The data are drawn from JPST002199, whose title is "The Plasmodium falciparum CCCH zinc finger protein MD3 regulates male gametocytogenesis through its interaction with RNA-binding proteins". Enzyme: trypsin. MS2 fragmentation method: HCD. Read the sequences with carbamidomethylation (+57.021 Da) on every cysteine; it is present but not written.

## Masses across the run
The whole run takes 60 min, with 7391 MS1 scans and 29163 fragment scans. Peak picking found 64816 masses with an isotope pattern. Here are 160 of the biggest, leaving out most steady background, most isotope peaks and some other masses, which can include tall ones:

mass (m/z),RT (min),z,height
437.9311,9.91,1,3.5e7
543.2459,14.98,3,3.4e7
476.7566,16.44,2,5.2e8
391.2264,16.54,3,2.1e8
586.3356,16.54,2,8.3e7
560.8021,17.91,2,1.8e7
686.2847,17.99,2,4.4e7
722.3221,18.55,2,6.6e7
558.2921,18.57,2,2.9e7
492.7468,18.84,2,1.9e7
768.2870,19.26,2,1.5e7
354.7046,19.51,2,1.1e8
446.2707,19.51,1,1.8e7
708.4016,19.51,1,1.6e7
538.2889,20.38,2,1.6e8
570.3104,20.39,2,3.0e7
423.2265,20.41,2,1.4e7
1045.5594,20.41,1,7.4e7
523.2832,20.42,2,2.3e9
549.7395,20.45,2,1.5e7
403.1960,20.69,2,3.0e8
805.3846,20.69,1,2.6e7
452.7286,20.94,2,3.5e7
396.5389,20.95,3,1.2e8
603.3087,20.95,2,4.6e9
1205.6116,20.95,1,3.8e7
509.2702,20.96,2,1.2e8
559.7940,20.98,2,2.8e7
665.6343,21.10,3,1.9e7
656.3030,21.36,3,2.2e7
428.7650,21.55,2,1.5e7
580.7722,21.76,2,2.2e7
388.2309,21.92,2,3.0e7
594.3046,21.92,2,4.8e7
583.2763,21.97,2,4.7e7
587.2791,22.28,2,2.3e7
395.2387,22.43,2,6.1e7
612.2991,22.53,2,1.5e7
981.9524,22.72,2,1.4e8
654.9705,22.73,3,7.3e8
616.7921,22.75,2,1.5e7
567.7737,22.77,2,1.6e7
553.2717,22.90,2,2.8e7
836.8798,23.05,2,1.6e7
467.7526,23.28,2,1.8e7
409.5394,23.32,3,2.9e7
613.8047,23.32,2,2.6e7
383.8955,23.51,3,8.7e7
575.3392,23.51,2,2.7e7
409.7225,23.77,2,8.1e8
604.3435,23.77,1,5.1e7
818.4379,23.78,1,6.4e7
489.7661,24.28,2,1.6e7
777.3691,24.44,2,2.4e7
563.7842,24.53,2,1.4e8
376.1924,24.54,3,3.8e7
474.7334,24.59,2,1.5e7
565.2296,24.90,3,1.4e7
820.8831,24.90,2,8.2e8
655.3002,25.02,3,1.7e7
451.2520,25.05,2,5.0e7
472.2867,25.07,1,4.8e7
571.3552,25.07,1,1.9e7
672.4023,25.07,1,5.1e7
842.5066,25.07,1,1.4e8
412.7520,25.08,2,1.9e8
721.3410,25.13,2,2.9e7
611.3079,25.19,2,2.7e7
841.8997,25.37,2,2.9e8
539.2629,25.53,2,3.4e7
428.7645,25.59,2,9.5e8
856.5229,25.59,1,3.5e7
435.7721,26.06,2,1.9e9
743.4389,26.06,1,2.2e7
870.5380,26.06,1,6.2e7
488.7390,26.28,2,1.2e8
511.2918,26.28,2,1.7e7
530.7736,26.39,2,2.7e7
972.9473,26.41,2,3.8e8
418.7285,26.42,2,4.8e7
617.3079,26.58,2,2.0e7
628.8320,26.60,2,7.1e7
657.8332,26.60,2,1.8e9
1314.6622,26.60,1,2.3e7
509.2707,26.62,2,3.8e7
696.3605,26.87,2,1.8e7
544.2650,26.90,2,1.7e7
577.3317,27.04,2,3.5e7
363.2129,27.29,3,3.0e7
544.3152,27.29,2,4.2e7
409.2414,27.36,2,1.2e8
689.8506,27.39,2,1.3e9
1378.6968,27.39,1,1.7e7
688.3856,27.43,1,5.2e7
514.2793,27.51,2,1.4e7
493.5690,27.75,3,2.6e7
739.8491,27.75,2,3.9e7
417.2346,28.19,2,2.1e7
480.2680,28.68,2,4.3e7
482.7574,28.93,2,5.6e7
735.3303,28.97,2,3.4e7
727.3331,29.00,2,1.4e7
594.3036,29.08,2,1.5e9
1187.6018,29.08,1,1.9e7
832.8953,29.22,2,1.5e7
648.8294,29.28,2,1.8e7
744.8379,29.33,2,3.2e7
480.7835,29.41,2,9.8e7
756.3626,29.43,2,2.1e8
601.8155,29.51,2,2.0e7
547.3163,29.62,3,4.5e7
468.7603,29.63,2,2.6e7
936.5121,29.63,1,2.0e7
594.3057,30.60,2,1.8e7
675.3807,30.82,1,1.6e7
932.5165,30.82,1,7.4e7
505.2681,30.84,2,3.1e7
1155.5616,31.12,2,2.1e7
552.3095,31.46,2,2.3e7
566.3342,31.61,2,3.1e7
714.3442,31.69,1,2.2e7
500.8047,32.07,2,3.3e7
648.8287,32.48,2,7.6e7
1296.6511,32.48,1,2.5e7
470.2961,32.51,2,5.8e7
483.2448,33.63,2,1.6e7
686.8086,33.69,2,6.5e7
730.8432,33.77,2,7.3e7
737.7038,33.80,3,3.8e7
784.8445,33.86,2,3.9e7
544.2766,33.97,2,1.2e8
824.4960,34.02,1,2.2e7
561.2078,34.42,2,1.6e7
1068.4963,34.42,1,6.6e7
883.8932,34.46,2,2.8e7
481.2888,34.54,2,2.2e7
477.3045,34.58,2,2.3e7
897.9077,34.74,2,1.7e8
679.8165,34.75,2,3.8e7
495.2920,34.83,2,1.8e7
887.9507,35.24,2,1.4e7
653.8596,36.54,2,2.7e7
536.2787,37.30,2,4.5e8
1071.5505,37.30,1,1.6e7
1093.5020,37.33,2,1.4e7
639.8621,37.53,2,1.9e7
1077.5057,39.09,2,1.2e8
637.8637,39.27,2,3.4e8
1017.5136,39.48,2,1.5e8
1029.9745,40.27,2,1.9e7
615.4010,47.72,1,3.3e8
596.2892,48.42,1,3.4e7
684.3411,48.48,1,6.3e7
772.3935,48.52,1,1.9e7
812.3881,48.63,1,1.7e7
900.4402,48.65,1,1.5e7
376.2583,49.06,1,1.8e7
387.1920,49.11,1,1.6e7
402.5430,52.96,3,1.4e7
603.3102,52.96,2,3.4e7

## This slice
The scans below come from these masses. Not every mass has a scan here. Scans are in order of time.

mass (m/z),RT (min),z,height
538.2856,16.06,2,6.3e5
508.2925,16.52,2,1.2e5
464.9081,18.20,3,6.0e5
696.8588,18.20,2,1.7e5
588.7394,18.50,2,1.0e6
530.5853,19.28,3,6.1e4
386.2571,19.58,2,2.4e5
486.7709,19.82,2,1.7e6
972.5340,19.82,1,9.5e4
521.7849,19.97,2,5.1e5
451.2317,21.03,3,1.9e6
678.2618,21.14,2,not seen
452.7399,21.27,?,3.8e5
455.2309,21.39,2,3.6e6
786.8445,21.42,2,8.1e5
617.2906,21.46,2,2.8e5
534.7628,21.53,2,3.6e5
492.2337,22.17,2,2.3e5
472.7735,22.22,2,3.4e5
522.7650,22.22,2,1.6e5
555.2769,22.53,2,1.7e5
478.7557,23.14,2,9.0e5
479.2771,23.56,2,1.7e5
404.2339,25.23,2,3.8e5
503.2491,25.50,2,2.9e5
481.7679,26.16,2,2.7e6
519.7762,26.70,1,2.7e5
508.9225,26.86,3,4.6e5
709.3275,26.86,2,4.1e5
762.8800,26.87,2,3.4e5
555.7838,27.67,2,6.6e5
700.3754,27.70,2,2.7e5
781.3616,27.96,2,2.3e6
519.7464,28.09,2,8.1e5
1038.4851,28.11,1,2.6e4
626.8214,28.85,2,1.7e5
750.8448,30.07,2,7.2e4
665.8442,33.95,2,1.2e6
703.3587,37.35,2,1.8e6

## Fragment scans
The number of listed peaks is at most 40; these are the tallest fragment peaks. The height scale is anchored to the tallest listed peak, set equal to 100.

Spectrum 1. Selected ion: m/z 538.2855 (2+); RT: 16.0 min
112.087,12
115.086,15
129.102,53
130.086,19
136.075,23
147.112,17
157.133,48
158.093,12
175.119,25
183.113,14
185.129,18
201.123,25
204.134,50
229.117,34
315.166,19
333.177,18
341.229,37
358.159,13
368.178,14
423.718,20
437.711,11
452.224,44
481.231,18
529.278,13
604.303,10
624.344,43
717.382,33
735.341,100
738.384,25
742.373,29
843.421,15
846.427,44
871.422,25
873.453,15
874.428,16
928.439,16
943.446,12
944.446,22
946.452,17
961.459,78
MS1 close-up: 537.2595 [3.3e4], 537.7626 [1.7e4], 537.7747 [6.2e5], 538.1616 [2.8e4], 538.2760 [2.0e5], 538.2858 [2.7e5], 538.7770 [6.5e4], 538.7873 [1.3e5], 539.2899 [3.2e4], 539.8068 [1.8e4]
Leading candidate: ALRPADNYR
Match confidence: very high
Peak annotations: y1 175.119, y3 452.224, y6 735.341, y6++ 368.178, b2 185.129, b3 341.229, b6 624.344, b7 738.384, y1-NH3 158.093, y7-NH3++ 437.711, a2 157.133, precursor-H2O++ 529.278, imm(R-NH3) 112.087, imm(Y) 136.075

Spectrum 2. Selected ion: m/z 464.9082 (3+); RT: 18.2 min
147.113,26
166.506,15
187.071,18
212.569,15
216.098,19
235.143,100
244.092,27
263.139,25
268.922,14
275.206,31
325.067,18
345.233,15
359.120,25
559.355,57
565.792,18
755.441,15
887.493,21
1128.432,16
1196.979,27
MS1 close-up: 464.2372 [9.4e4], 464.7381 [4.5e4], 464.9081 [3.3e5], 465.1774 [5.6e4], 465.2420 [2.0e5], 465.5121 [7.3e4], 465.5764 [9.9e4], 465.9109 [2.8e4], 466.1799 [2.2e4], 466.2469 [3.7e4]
Leading candidate: YVNEDNVGNLKK
Match confidence: high
Peak annotations: y1 147.113, y2 275.206, y5 559.355, y8 887.493, y10++ 565.792, b2 263.139, y7-NH3 755.441, a2 235.143, internal NE-CO 216.098, internal NE 244.092, internal NED 359.120

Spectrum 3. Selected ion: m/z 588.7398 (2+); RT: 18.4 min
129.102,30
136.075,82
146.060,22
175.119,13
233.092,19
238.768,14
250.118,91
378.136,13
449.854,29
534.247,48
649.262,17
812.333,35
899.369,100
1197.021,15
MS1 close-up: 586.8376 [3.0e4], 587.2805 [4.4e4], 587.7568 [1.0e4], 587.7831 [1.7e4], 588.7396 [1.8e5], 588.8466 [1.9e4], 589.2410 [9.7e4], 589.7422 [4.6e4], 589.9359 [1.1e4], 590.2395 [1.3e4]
Leading candidate: NYSYDNMNR
Match confidence: very high
Peak annotations: y1 175.119, y4 534.247, y5 649.262, y6 812.333, y7 899.369, a2 250.118, imm(Y) 136.075

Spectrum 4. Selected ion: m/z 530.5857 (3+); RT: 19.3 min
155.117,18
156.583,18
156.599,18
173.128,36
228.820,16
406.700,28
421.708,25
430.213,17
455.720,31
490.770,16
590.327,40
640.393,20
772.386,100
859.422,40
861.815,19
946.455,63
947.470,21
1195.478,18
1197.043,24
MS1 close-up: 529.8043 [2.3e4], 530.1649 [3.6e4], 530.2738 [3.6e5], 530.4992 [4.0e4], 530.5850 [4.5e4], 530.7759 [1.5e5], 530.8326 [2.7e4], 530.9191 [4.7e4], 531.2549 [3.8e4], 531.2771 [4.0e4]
Leading candidate: WNLETSSWPWAGR
Match confidence: moderate
Peak annotations: y6 772.386, y7 859.422, y7++ 430.213, y8 946.455, y7-NH3++ 421.708

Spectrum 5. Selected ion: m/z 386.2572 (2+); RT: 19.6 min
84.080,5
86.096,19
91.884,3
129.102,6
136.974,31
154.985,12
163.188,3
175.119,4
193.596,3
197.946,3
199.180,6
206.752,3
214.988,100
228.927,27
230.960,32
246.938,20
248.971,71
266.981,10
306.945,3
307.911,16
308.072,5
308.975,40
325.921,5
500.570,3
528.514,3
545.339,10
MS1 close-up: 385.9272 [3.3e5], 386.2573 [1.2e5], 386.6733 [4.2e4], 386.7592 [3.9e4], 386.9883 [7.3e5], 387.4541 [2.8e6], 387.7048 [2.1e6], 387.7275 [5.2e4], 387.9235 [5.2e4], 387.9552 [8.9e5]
Leading candidate: no peptide assigned

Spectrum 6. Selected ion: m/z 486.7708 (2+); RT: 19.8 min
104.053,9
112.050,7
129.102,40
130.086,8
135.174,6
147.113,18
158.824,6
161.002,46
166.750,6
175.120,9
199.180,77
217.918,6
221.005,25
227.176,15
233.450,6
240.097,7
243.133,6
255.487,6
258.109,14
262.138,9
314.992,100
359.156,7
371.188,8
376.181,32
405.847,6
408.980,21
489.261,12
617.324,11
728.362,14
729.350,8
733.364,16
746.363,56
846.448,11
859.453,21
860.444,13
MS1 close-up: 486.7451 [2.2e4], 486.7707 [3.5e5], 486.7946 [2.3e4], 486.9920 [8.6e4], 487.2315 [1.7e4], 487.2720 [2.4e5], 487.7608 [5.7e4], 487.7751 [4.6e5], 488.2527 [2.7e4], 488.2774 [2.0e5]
Leading candidate: IIEQINDK
Match confidence: very high
Peak annotations: y1 147.113, y2 262.138, y3 376.181, y4 489.261, y5 617.324, y6 746.363, y7 859.453, b2 227.176, y1-H2O 129.102, y1-NH3 130.086, y3-NH3 359.156, y6-H2O 728.362, y6-NH3 729.350, a2 199.180, internal EQ-H2O 240.097, internal IE 243.133, internal EQ 258.109

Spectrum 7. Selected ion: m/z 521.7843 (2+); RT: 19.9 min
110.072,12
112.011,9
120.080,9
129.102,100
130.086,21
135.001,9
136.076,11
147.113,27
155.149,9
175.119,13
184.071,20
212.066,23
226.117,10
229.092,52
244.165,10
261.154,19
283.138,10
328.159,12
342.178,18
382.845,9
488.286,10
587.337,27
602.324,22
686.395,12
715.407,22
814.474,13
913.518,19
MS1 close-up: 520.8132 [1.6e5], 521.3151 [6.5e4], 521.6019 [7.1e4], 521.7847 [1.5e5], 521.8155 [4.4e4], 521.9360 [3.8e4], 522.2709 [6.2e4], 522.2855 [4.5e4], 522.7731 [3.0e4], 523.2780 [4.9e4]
Leading candidate: NNVINNINK
Match confidence: very high
Peak annotations: y1 147.113, y2 261.154, y4 488.286, y5 602.324, y6 715.407, y7 814.474, b2 229.092, b3 328.159, y1-H2O 129.102, y1-NH3 130.086, b2-NH3 212.066, internal INN 342.178

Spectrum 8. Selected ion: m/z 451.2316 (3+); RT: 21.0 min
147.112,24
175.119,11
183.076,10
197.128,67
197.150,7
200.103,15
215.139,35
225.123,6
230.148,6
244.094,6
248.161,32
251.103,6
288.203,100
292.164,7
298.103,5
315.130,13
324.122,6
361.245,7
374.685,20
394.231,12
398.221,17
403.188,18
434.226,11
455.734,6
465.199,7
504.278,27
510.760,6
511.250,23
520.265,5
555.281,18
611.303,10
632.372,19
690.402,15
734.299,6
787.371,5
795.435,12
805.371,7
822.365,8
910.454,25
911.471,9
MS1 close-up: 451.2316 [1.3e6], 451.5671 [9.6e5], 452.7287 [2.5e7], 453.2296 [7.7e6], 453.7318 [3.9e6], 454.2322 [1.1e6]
Leading candidate: EIAQDYKTDLR
Match confidence: very high
Peak annotations: y1 175.119, y2 288.203, y4 504.278, y5 632.372, y6 795.435, y6++ 398.221, y7 910.454, y7++ 455.734, y9++ 555.281, y8-H2O++ 510.760, y8-NH3++ 511.250, b2-H2O 225.123, a2 215.139, internal AQ 200.103, internal KT 230.148, internal QD 244.094, internal YK 292.164, internal AQD 315.130

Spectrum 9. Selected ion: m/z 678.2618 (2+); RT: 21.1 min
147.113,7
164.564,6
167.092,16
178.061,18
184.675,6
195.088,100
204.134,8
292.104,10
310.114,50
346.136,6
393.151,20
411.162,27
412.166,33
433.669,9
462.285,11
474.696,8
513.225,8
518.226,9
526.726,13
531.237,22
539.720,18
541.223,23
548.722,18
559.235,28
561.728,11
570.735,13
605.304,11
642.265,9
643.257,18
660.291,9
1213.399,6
Leading candidate: no confident match

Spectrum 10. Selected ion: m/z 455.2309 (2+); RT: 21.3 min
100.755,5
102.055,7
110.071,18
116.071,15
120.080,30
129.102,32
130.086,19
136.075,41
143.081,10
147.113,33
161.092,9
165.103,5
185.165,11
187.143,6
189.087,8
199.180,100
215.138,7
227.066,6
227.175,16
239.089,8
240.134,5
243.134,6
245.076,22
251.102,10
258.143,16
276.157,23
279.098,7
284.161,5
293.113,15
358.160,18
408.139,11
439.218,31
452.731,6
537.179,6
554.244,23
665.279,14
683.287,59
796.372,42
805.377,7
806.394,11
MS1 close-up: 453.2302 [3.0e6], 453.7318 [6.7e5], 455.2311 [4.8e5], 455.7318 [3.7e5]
Leading candidate: LLEDYEK
Match confidence: very high
Peak annotations: y1 147.113, y2 276.157, y3 439.218, y4 554.244, y5 683.287, y6 796.372, b2 227.175, y1-H2O 129.102, y1-NH3 130.086, y2-H2O 258.143, y5-H2O 665.279, a2 199.180, internal LE-CO 215.138, internal ED-H2O 227.066, internal LE 243.134, internal ED 245.076, internal DY-CO 251.102, internal DY 279.098, internal YE 293.113, internal LED 358.160, internal EDY 408.139, internal EDYE 537.179, imm(E) 102.055, imm(Y) 136.075

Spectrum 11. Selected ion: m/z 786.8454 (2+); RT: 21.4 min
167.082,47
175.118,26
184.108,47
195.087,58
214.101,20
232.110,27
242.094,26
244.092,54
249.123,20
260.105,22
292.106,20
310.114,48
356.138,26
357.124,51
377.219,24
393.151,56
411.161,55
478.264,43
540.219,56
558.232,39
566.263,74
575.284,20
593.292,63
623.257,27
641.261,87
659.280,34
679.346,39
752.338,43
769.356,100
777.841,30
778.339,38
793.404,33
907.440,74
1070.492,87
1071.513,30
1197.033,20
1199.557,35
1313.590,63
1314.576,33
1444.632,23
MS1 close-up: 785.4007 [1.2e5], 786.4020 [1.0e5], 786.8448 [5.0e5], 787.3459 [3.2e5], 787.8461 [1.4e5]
Leading candidate: QMNEYNNINYNR
Match confidence: very high
Peak annotations: y1 175.118, y4 566.263, y5 679.346, y6 793.404, y7 907.440, y8 1070.492, y9 1199.557, y10 1313.590, y11 1444.632, b2 260.105, b2-H2O 242.094, b3-H2O 356.138, b3-NH3 357.124, a2 232.110, precursor-H2O++ 777.841, precursor-NH3++ 778.339

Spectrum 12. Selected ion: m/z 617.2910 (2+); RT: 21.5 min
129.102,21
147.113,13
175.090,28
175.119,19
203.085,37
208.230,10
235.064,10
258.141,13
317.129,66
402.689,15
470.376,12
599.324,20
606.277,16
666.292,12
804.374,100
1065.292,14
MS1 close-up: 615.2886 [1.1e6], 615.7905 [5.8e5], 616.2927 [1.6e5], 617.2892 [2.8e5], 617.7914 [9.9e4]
Leading candidate: AMNLPTSDEQK
Match confidence: very high
Peak annotations: y1 147.113, y5 606.277, y7 804.374, y7++ 402.689, b2 203.085, b3 317.129, y1-H2O 129.102, a2 175.090

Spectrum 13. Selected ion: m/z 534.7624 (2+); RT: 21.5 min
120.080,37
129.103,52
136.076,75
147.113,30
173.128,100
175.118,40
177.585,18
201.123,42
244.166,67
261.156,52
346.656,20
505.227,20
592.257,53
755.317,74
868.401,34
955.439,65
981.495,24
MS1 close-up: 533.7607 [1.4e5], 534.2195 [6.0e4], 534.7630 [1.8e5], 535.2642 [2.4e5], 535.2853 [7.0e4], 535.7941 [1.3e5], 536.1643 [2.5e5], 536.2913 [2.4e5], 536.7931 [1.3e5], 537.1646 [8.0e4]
Leading candidate: ISIYSDENK
Match confidence: very high
Peak annotations: y1 147.113, y2 261.156, y4 505.227, y5 592.257, y6 755.317, y7 868.401, y8 955.439, b2 201.123, y1-H2O 129.103, a2 173.128, imm(Y) 136.076

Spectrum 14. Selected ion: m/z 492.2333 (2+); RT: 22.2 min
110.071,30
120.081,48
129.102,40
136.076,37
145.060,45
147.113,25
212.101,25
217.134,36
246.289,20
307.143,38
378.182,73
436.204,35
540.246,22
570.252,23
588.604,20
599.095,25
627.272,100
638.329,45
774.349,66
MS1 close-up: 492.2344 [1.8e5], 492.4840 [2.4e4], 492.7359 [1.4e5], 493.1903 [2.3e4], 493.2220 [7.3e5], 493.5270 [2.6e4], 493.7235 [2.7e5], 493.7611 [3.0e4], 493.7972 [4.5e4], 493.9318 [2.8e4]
Leading candidate: SGSNFLACK
Match confidence: very high
Peak annotations: y1 147.113, y2 307.143, y3 378.182, y5 638.329, b2 145.060, y1-H2O 129.102, imm(F) 120.081

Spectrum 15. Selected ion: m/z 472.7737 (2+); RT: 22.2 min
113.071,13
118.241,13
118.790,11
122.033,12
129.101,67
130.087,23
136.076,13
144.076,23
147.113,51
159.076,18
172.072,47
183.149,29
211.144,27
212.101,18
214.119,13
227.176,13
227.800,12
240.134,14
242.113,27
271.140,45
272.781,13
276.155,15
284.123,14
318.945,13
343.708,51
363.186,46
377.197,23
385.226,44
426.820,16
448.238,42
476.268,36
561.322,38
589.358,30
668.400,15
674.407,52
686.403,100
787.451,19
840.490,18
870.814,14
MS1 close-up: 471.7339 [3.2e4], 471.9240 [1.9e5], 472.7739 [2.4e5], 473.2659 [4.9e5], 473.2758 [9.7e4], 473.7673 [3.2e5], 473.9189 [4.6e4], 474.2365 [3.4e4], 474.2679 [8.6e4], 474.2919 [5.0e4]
Leading candidate: NGVIIATEK
Match confidence: moderate
Could also be: NGVILATEK (very low)
Peak annotations (best match): y1 147.113, y2 276.155, y3 377.197, y4 448.238, y5 561.322, y6 674.407, b2 172.072, b3 271.140, y1-H2O 129.101, y1-NH3 130.087, a2 144.076
Further peaks fit a co-eluting peptide: GTTPILSEK (2+), giving b2 159.076, y3 363.186, y4 476.268, y5 589.358, y6 686.403, y7 787.451

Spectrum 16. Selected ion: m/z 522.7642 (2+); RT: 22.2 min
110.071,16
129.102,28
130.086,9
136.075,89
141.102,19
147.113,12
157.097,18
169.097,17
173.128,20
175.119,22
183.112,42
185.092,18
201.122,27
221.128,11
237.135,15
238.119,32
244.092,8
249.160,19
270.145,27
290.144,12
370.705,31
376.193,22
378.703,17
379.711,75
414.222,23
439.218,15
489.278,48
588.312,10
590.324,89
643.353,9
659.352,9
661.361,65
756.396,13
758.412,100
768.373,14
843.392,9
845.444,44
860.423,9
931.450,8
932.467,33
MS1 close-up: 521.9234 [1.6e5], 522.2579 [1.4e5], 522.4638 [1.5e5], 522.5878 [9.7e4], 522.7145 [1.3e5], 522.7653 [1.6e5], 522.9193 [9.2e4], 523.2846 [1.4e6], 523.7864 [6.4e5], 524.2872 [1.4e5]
Leading candidate: LYETVYEK
Match confidence: very high
Peak annotations: y1 147.113, y3 439.218, y6 768.373, y7 931.450, y1-H2O 129.102, y1-NH3 130.086, b5-H2O 588.312, a2 249.160, imm(Y) 136.075
Further peaks fit a co-eluting peptide: LSSPATLNSR (2+), giving y1 175.119, b2 201.122, y3 376.193, y4 489.278, y5 590.324, y6 661.361, y7 758.412, y8 845.444

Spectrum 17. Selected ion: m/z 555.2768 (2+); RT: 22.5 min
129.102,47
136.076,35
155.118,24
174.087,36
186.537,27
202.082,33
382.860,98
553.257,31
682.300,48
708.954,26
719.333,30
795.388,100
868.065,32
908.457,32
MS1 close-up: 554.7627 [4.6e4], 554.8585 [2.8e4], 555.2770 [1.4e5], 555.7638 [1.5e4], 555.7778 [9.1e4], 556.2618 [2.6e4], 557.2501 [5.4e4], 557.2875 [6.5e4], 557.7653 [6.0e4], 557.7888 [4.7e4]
Leading candidate: NSIIEENYK
Match confidence: high
Could also be: NSLIYNEEK (very low)
Peak annotations (best match): y4 553.257, y5 682.300, y6 795.388, y7 908.457, b2 202.082, y1-H2O 129.102, a2 174.087, imm(Y) 136.076

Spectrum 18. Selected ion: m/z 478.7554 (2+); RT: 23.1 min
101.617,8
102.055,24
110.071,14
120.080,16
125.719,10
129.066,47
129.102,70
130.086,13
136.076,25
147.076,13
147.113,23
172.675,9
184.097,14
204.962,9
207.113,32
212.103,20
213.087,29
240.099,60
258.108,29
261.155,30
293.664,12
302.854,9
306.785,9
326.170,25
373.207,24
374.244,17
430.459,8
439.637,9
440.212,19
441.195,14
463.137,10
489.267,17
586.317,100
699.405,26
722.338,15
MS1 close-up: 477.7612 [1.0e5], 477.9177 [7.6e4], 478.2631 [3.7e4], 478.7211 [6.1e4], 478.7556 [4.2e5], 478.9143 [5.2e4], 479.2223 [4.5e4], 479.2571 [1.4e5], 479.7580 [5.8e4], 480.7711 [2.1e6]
Leading candidate: EQLPDLNK
Match confidence: very high
Peak annotations: y1 147.113, y2 261.155, y3 374.244, y4 489.267, y5 586.317, y5++ 293.664, y6 699.405, b2 258.108, y1-H2O 129.102, y1-NH3 130.086, b2-H2O 240.099, a1 102.055, internal PD 213.087, internal LPD 326.170, internal PDLN 440.212

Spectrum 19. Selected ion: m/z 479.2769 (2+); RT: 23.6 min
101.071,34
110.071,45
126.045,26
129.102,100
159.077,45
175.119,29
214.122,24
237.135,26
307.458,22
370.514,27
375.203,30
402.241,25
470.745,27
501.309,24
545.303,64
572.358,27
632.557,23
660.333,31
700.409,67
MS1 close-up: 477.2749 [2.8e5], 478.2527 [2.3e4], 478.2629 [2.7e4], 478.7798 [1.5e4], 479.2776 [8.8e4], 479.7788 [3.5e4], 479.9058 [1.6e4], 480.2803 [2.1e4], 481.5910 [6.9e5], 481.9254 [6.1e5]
Leading candidate: TGVAQVLNR
Match confidence: high
Peak annotations: y1 175.119, y3 402.241, y4 501.309, y6 700.409, b2 159.077, imm(Q) 101.071

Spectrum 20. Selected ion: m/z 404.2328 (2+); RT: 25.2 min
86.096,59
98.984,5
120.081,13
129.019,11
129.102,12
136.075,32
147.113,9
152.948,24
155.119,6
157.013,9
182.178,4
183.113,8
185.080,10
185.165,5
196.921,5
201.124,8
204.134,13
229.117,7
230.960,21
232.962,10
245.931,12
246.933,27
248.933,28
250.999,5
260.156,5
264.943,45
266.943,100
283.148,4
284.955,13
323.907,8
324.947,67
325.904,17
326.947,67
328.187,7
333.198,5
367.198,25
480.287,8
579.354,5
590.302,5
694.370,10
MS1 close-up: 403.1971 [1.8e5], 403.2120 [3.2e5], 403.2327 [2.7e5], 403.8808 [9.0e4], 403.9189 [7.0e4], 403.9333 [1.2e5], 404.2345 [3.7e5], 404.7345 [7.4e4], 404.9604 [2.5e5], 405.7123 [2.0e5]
Leading candidate: LDVIYGK
Match confidence: very high
Peak annotations: y1 147.113, y2 204.134, y3 367.198, y4 480.287, y5 579.354, y6 694.370, b2 229.117, b3 328.187, y1-H2O 129.102, a2 201.124, imm(L/I) 86.096, imm(Y) 136.075

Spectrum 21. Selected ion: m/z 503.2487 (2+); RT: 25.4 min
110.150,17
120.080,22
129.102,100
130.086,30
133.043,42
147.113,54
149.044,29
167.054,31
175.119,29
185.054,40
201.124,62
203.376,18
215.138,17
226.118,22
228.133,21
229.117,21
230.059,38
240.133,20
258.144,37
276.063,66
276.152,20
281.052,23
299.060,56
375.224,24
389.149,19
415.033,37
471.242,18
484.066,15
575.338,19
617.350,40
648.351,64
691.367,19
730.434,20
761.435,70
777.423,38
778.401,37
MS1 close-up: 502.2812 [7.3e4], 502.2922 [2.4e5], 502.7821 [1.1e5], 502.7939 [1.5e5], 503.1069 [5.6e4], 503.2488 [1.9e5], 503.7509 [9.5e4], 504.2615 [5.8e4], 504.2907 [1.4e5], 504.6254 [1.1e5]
Leading candidate: CDLIEVEK
Match confidence: very high
Peak annotations: y1 147.113, y3 375.224, y5 617.350, y6 730.434, b2 276.063, b3 389.149, y1-H2O 129.102, y1-NH3 130.086, y2-H2O 258.144, a1 133.043, internal DLIE 471.242

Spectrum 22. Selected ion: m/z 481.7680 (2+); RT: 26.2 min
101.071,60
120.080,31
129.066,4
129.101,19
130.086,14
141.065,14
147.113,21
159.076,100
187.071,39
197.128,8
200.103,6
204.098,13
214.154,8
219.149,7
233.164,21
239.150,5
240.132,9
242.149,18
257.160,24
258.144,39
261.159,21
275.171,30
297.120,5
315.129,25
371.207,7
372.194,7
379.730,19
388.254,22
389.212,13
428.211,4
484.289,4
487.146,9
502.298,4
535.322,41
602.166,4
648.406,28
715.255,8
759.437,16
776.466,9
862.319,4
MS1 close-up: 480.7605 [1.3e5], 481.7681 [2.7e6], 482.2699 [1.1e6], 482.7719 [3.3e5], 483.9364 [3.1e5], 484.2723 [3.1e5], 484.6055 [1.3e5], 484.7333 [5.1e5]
Leading candidate: DAQIFIQK
Match confidence: moderate
Could also be: DAQLFIQK (very low)
Peak annotations (best match): y1 147.113, y2 275.171, y3 388.254, y4 535.322, y5 648.406, y6 776.466, b2 187.071, b3 315.129, b4 428.211, y1-H2O 129.101, y1-NH3 130.086, y2-H2O 257.160, y2-NH3 258.144, y6-NH3 759.437, b3-H2O 297.120, a2 159.076, internal AQ 200.103, internal QI-CO 214.154, internal IF-CO 233.164, internal QI 242.149, internal IF 261.159, internal QIFI 502.298, imm(Q) 101.071, imm(F) 120.080

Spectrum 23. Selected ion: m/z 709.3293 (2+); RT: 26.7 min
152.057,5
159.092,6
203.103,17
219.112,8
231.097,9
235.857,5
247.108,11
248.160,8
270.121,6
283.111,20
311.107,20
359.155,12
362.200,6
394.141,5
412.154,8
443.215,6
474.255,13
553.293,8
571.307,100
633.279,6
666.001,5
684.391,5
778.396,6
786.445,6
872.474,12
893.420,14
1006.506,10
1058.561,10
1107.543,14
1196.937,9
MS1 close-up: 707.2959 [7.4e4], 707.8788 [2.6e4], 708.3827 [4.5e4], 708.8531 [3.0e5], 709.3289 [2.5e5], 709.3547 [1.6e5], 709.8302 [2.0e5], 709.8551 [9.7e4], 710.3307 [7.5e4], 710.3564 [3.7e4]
Leading candidate: M(+15.99)YTIDTSDLTNK
Match confidence: high
Peak annotations: y3 362.200, y7 778.396, y8 893.420, y9 1006.506, y10 1107.543, b2 311.107, b3 412.154, b2-CH4SO 247.108, b3-H2O 394.141, a2 283.111
Further peaks fit a co-eluting peptide: TEQWSTLPPETK (2+), giving b2 231.097, y2 248.160, b3 359.155, y4 474.255, y5 571.307, y6 684.391, y8 872.474

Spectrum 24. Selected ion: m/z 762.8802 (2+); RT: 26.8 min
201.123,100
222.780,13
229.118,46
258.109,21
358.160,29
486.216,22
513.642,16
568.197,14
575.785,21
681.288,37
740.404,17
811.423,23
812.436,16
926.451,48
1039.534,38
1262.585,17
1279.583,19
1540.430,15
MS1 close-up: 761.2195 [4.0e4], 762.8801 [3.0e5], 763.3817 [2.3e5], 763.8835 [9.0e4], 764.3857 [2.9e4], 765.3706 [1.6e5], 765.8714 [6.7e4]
Leading candidate: DLEQIDAHDEIVK
Match confidence: very high
Peak annotations: y6 740.404, y7 811.423, y8 926.451, y9 1039.534, b2 229.118, b3 358.160, b4 486.216, b11 1279.583, y10-NH3++ 575.785, a2 201.123, internal EQ 258.109

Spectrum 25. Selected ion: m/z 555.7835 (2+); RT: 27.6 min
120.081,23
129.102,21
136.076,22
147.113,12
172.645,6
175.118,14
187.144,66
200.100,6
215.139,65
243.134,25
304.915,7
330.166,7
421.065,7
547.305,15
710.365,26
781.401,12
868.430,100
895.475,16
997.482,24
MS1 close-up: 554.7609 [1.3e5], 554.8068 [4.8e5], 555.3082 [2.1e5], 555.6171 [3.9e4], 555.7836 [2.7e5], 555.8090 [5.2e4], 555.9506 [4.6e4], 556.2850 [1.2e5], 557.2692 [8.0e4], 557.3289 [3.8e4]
Leading candidate: LESAYMQLR
Match confidence: very high
Peak annotations: y1 175.118, y4 547.305, y5 710.365, y6 781.401, y7 868.430, y8 997.482, b2 243.134, b3 330.166, a2 215.139, imm(Y) 136.076

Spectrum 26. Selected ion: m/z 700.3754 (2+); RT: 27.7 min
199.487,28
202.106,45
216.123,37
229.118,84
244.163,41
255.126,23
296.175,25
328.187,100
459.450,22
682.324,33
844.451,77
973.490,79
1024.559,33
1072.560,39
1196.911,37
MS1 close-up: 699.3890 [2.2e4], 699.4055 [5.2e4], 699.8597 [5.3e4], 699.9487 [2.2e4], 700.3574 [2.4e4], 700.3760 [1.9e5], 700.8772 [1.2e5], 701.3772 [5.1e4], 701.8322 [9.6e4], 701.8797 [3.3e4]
Leading candidate: LDVVEGTTNNLPK
Match confidence: high
Peak annotations: y2 244.163, y8 844.451, y9 973.490, y10 1072.560, b2 229.118, b3 328.187

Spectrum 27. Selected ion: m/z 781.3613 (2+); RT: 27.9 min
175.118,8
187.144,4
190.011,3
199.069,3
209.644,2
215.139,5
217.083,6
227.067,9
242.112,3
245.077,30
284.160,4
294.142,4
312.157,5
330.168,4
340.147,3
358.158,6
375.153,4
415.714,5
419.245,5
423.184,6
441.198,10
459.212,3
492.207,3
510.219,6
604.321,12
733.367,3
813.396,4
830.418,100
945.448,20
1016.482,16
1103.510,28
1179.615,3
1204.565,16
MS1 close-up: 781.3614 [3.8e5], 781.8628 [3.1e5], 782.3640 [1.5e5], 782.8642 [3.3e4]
Leading candidate: EDLTSADPEGQIMR
Match confidence: very high
Peak annotations: y1 175.118, y3 419.245, y5 604.321, y6 733.367, y7 830.418, y7++ 415.714, y8 945.448, y9 1016.482, y10 1103.510, y11 1204.565, b2 245.077, b3 358.158, b4 459.212, y7-NH3 813.396, b2-H2O 227.067, b3-H2O 340.147, b4-H2O 441.198, a2 217.083, a3 330.168, internal LT-CO 187.144, internal LT 215.139, internal TSAD 375.153

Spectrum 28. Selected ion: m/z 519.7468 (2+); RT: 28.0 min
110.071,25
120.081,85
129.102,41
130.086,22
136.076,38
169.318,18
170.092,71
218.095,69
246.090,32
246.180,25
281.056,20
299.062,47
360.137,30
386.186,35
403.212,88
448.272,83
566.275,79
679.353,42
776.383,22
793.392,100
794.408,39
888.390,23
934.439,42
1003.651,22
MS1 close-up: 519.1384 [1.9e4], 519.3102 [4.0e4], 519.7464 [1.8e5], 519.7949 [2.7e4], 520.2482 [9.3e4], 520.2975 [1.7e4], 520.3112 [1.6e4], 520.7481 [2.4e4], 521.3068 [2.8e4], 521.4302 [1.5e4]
Leading candidate: NMNIYPMR
Match confidence: very high
Peak annotations: y3 403.212, y4 566.275, y5 679.353, y6 793.392, b2 246.090, b3 360.137, y3-NH3 386.186, y6-NH3 776.383, a2 218.095, imm(Y) 136.076

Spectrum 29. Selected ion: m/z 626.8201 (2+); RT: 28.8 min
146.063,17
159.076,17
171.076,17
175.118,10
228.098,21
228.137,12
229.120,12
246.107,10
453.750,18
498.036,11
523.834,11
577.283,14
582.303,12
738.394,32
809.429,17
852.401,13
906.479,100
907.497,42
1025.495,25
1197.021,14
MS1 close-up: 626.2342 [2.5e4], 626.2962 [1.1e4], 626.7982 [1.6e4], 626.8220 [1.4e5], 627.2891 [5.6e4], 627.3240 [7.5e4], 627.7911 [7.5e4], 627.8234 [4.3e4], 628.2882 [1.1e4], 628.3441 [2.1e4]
Leading candidate: TGSTPAGVYMIR
Match confidence: very high
Peak annotations: y1 175.118, y4 582.303, y6 738.394, y7 809.429, y8 906.479, b2 159.076, b3 246.107, b3-H2O 228.098

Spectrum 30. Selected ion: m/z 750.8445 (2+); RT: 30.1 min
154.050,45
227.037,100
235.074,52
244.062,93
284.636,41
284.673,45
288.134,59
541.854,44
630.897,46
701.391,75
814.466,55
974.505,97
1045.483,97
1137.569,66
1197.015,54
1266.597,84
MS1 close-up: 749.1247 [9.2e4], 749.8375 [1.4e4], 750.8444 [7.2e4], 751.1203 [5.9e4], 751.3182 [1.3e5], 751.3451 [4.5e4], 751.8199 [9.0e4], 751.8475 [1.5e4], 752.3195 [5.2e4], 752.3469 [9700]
Leading candidate: SM(+15.99)EYCIIEVNAR
Match confidence: high
Peak annotations: y6 701.391, y7 814.466, y8 974.505, y9 1137.569, y10 1266.597, b2 235.074

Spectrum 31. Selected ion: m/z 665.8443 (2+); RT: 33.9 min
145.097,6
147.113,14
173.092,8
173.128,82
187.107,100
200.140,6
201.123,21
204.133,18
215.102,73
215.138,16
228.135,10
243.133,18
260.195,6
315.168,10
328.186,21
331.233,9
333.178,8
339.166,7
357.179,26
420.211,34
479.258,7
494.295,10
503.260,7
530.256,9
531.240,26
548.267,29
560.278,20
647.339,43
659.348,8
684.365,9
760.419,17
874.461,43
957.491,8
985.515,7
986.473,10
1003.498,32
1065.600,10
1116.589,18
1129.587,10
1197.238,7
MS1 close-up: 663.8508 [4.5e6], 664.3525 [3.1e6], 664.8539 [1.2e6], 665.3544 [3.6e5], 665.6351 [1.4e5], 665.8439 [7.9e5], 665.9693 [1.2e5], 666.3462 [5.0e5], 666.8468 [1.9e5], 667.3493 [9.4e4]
Leading candidate: DVLENLVQSEGK
Match confidence: very high
Peak annotations: y1 147.113, y2 204.133, y3 333.178, y4 420.211, y5 548.267, y6 647.339, y7 760.419, y8 874.461, y9 1003.498, y10 1116.589, b2 215.102, b3 328.186, b6 684.365, y3-H2O 315.168, y5-H2O 530.256, y5-NH3 531.240, y9-NH3 986.473, a2 187.107, internal NL-CO 200.140, internal LE-CO 215.138, internal NL 228.135, internal LE 243.133, internal LEN-H2O 339.166, internal LEN 357.179

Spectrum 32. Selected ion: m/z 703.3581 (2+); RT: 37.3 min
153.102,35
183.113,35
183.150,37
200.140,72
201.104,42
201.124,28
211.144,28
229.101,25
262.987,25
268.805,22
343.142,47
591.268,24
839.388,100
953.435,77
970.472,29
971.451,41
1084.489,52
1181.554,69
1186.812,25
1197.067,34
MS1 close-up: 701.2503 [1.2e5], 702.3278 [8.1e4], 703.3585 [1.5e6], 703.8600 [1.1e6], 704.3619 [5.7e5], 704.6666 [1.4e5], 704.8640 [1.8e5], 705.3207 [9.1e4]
Leading candidate: no reliable match

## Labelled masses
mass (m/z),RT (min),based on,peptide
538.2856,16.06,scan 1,ALRPADNYR
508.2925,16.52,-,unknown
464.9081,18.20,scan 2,YVNEDNVGNLKK
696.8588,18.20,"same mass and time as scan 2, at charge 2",YVNEDNVGNLKK
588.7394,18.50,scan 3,NYSYDNMNR
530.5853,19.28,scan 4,WNLETSSWPWAGR (uncertain)
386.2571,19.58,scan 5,unknown
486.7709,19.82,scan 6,IIEQINDK
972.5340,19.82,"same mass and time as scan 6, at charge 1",IIEQINDK
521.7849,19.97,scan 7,NNVINNINK
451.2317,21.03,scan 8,EIAQDYKTDLR
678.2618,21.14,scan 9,unknown
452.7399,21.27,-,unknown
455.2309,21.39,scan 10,LLEDYEK
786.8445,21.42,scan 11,QMNEYNNINYNR
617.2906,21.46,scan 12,AMNLPTSDEQK
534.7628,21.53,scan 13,ISIYSDENK
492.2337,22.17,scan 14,SGSNFLACK
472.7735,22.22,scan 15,NGVIIATEK (I or L uncertain)
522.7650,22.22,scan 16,LYETVYEK
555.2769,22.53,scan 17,NSIIEENYK
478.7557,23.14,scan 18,EQLPDLNK
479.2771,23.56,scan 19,TGVAQVLNR
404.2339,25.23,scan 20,LDVIYGK
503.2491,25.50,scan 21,CDLIEVEK
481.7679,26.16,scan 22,DAQIFIQK (I or L uncertain)
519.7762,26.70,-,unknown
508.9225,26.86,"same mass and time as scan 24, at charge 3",DLEQIDAHDEIVK
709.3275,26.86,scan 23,M(+15.99)YTIDTSDLTNK
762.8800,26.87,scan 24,DLEQIDAHDEIVK
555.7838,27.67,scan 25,LESAYMQLR
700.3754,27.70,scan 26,LDVVEGTTNNLPK
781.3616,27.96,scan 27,EDLTSADPEGQIMR
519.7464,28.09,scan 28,NMNIYPMR
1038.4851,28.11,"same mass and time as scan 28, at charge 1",NMNIYPMR
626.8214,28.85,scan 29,TGSTPAGVYMIR
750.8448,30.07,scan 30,SM(+15.99)EYCIIEVNAR
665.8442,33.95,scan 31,DVLENLVQSEGK
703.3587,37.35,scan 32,unknown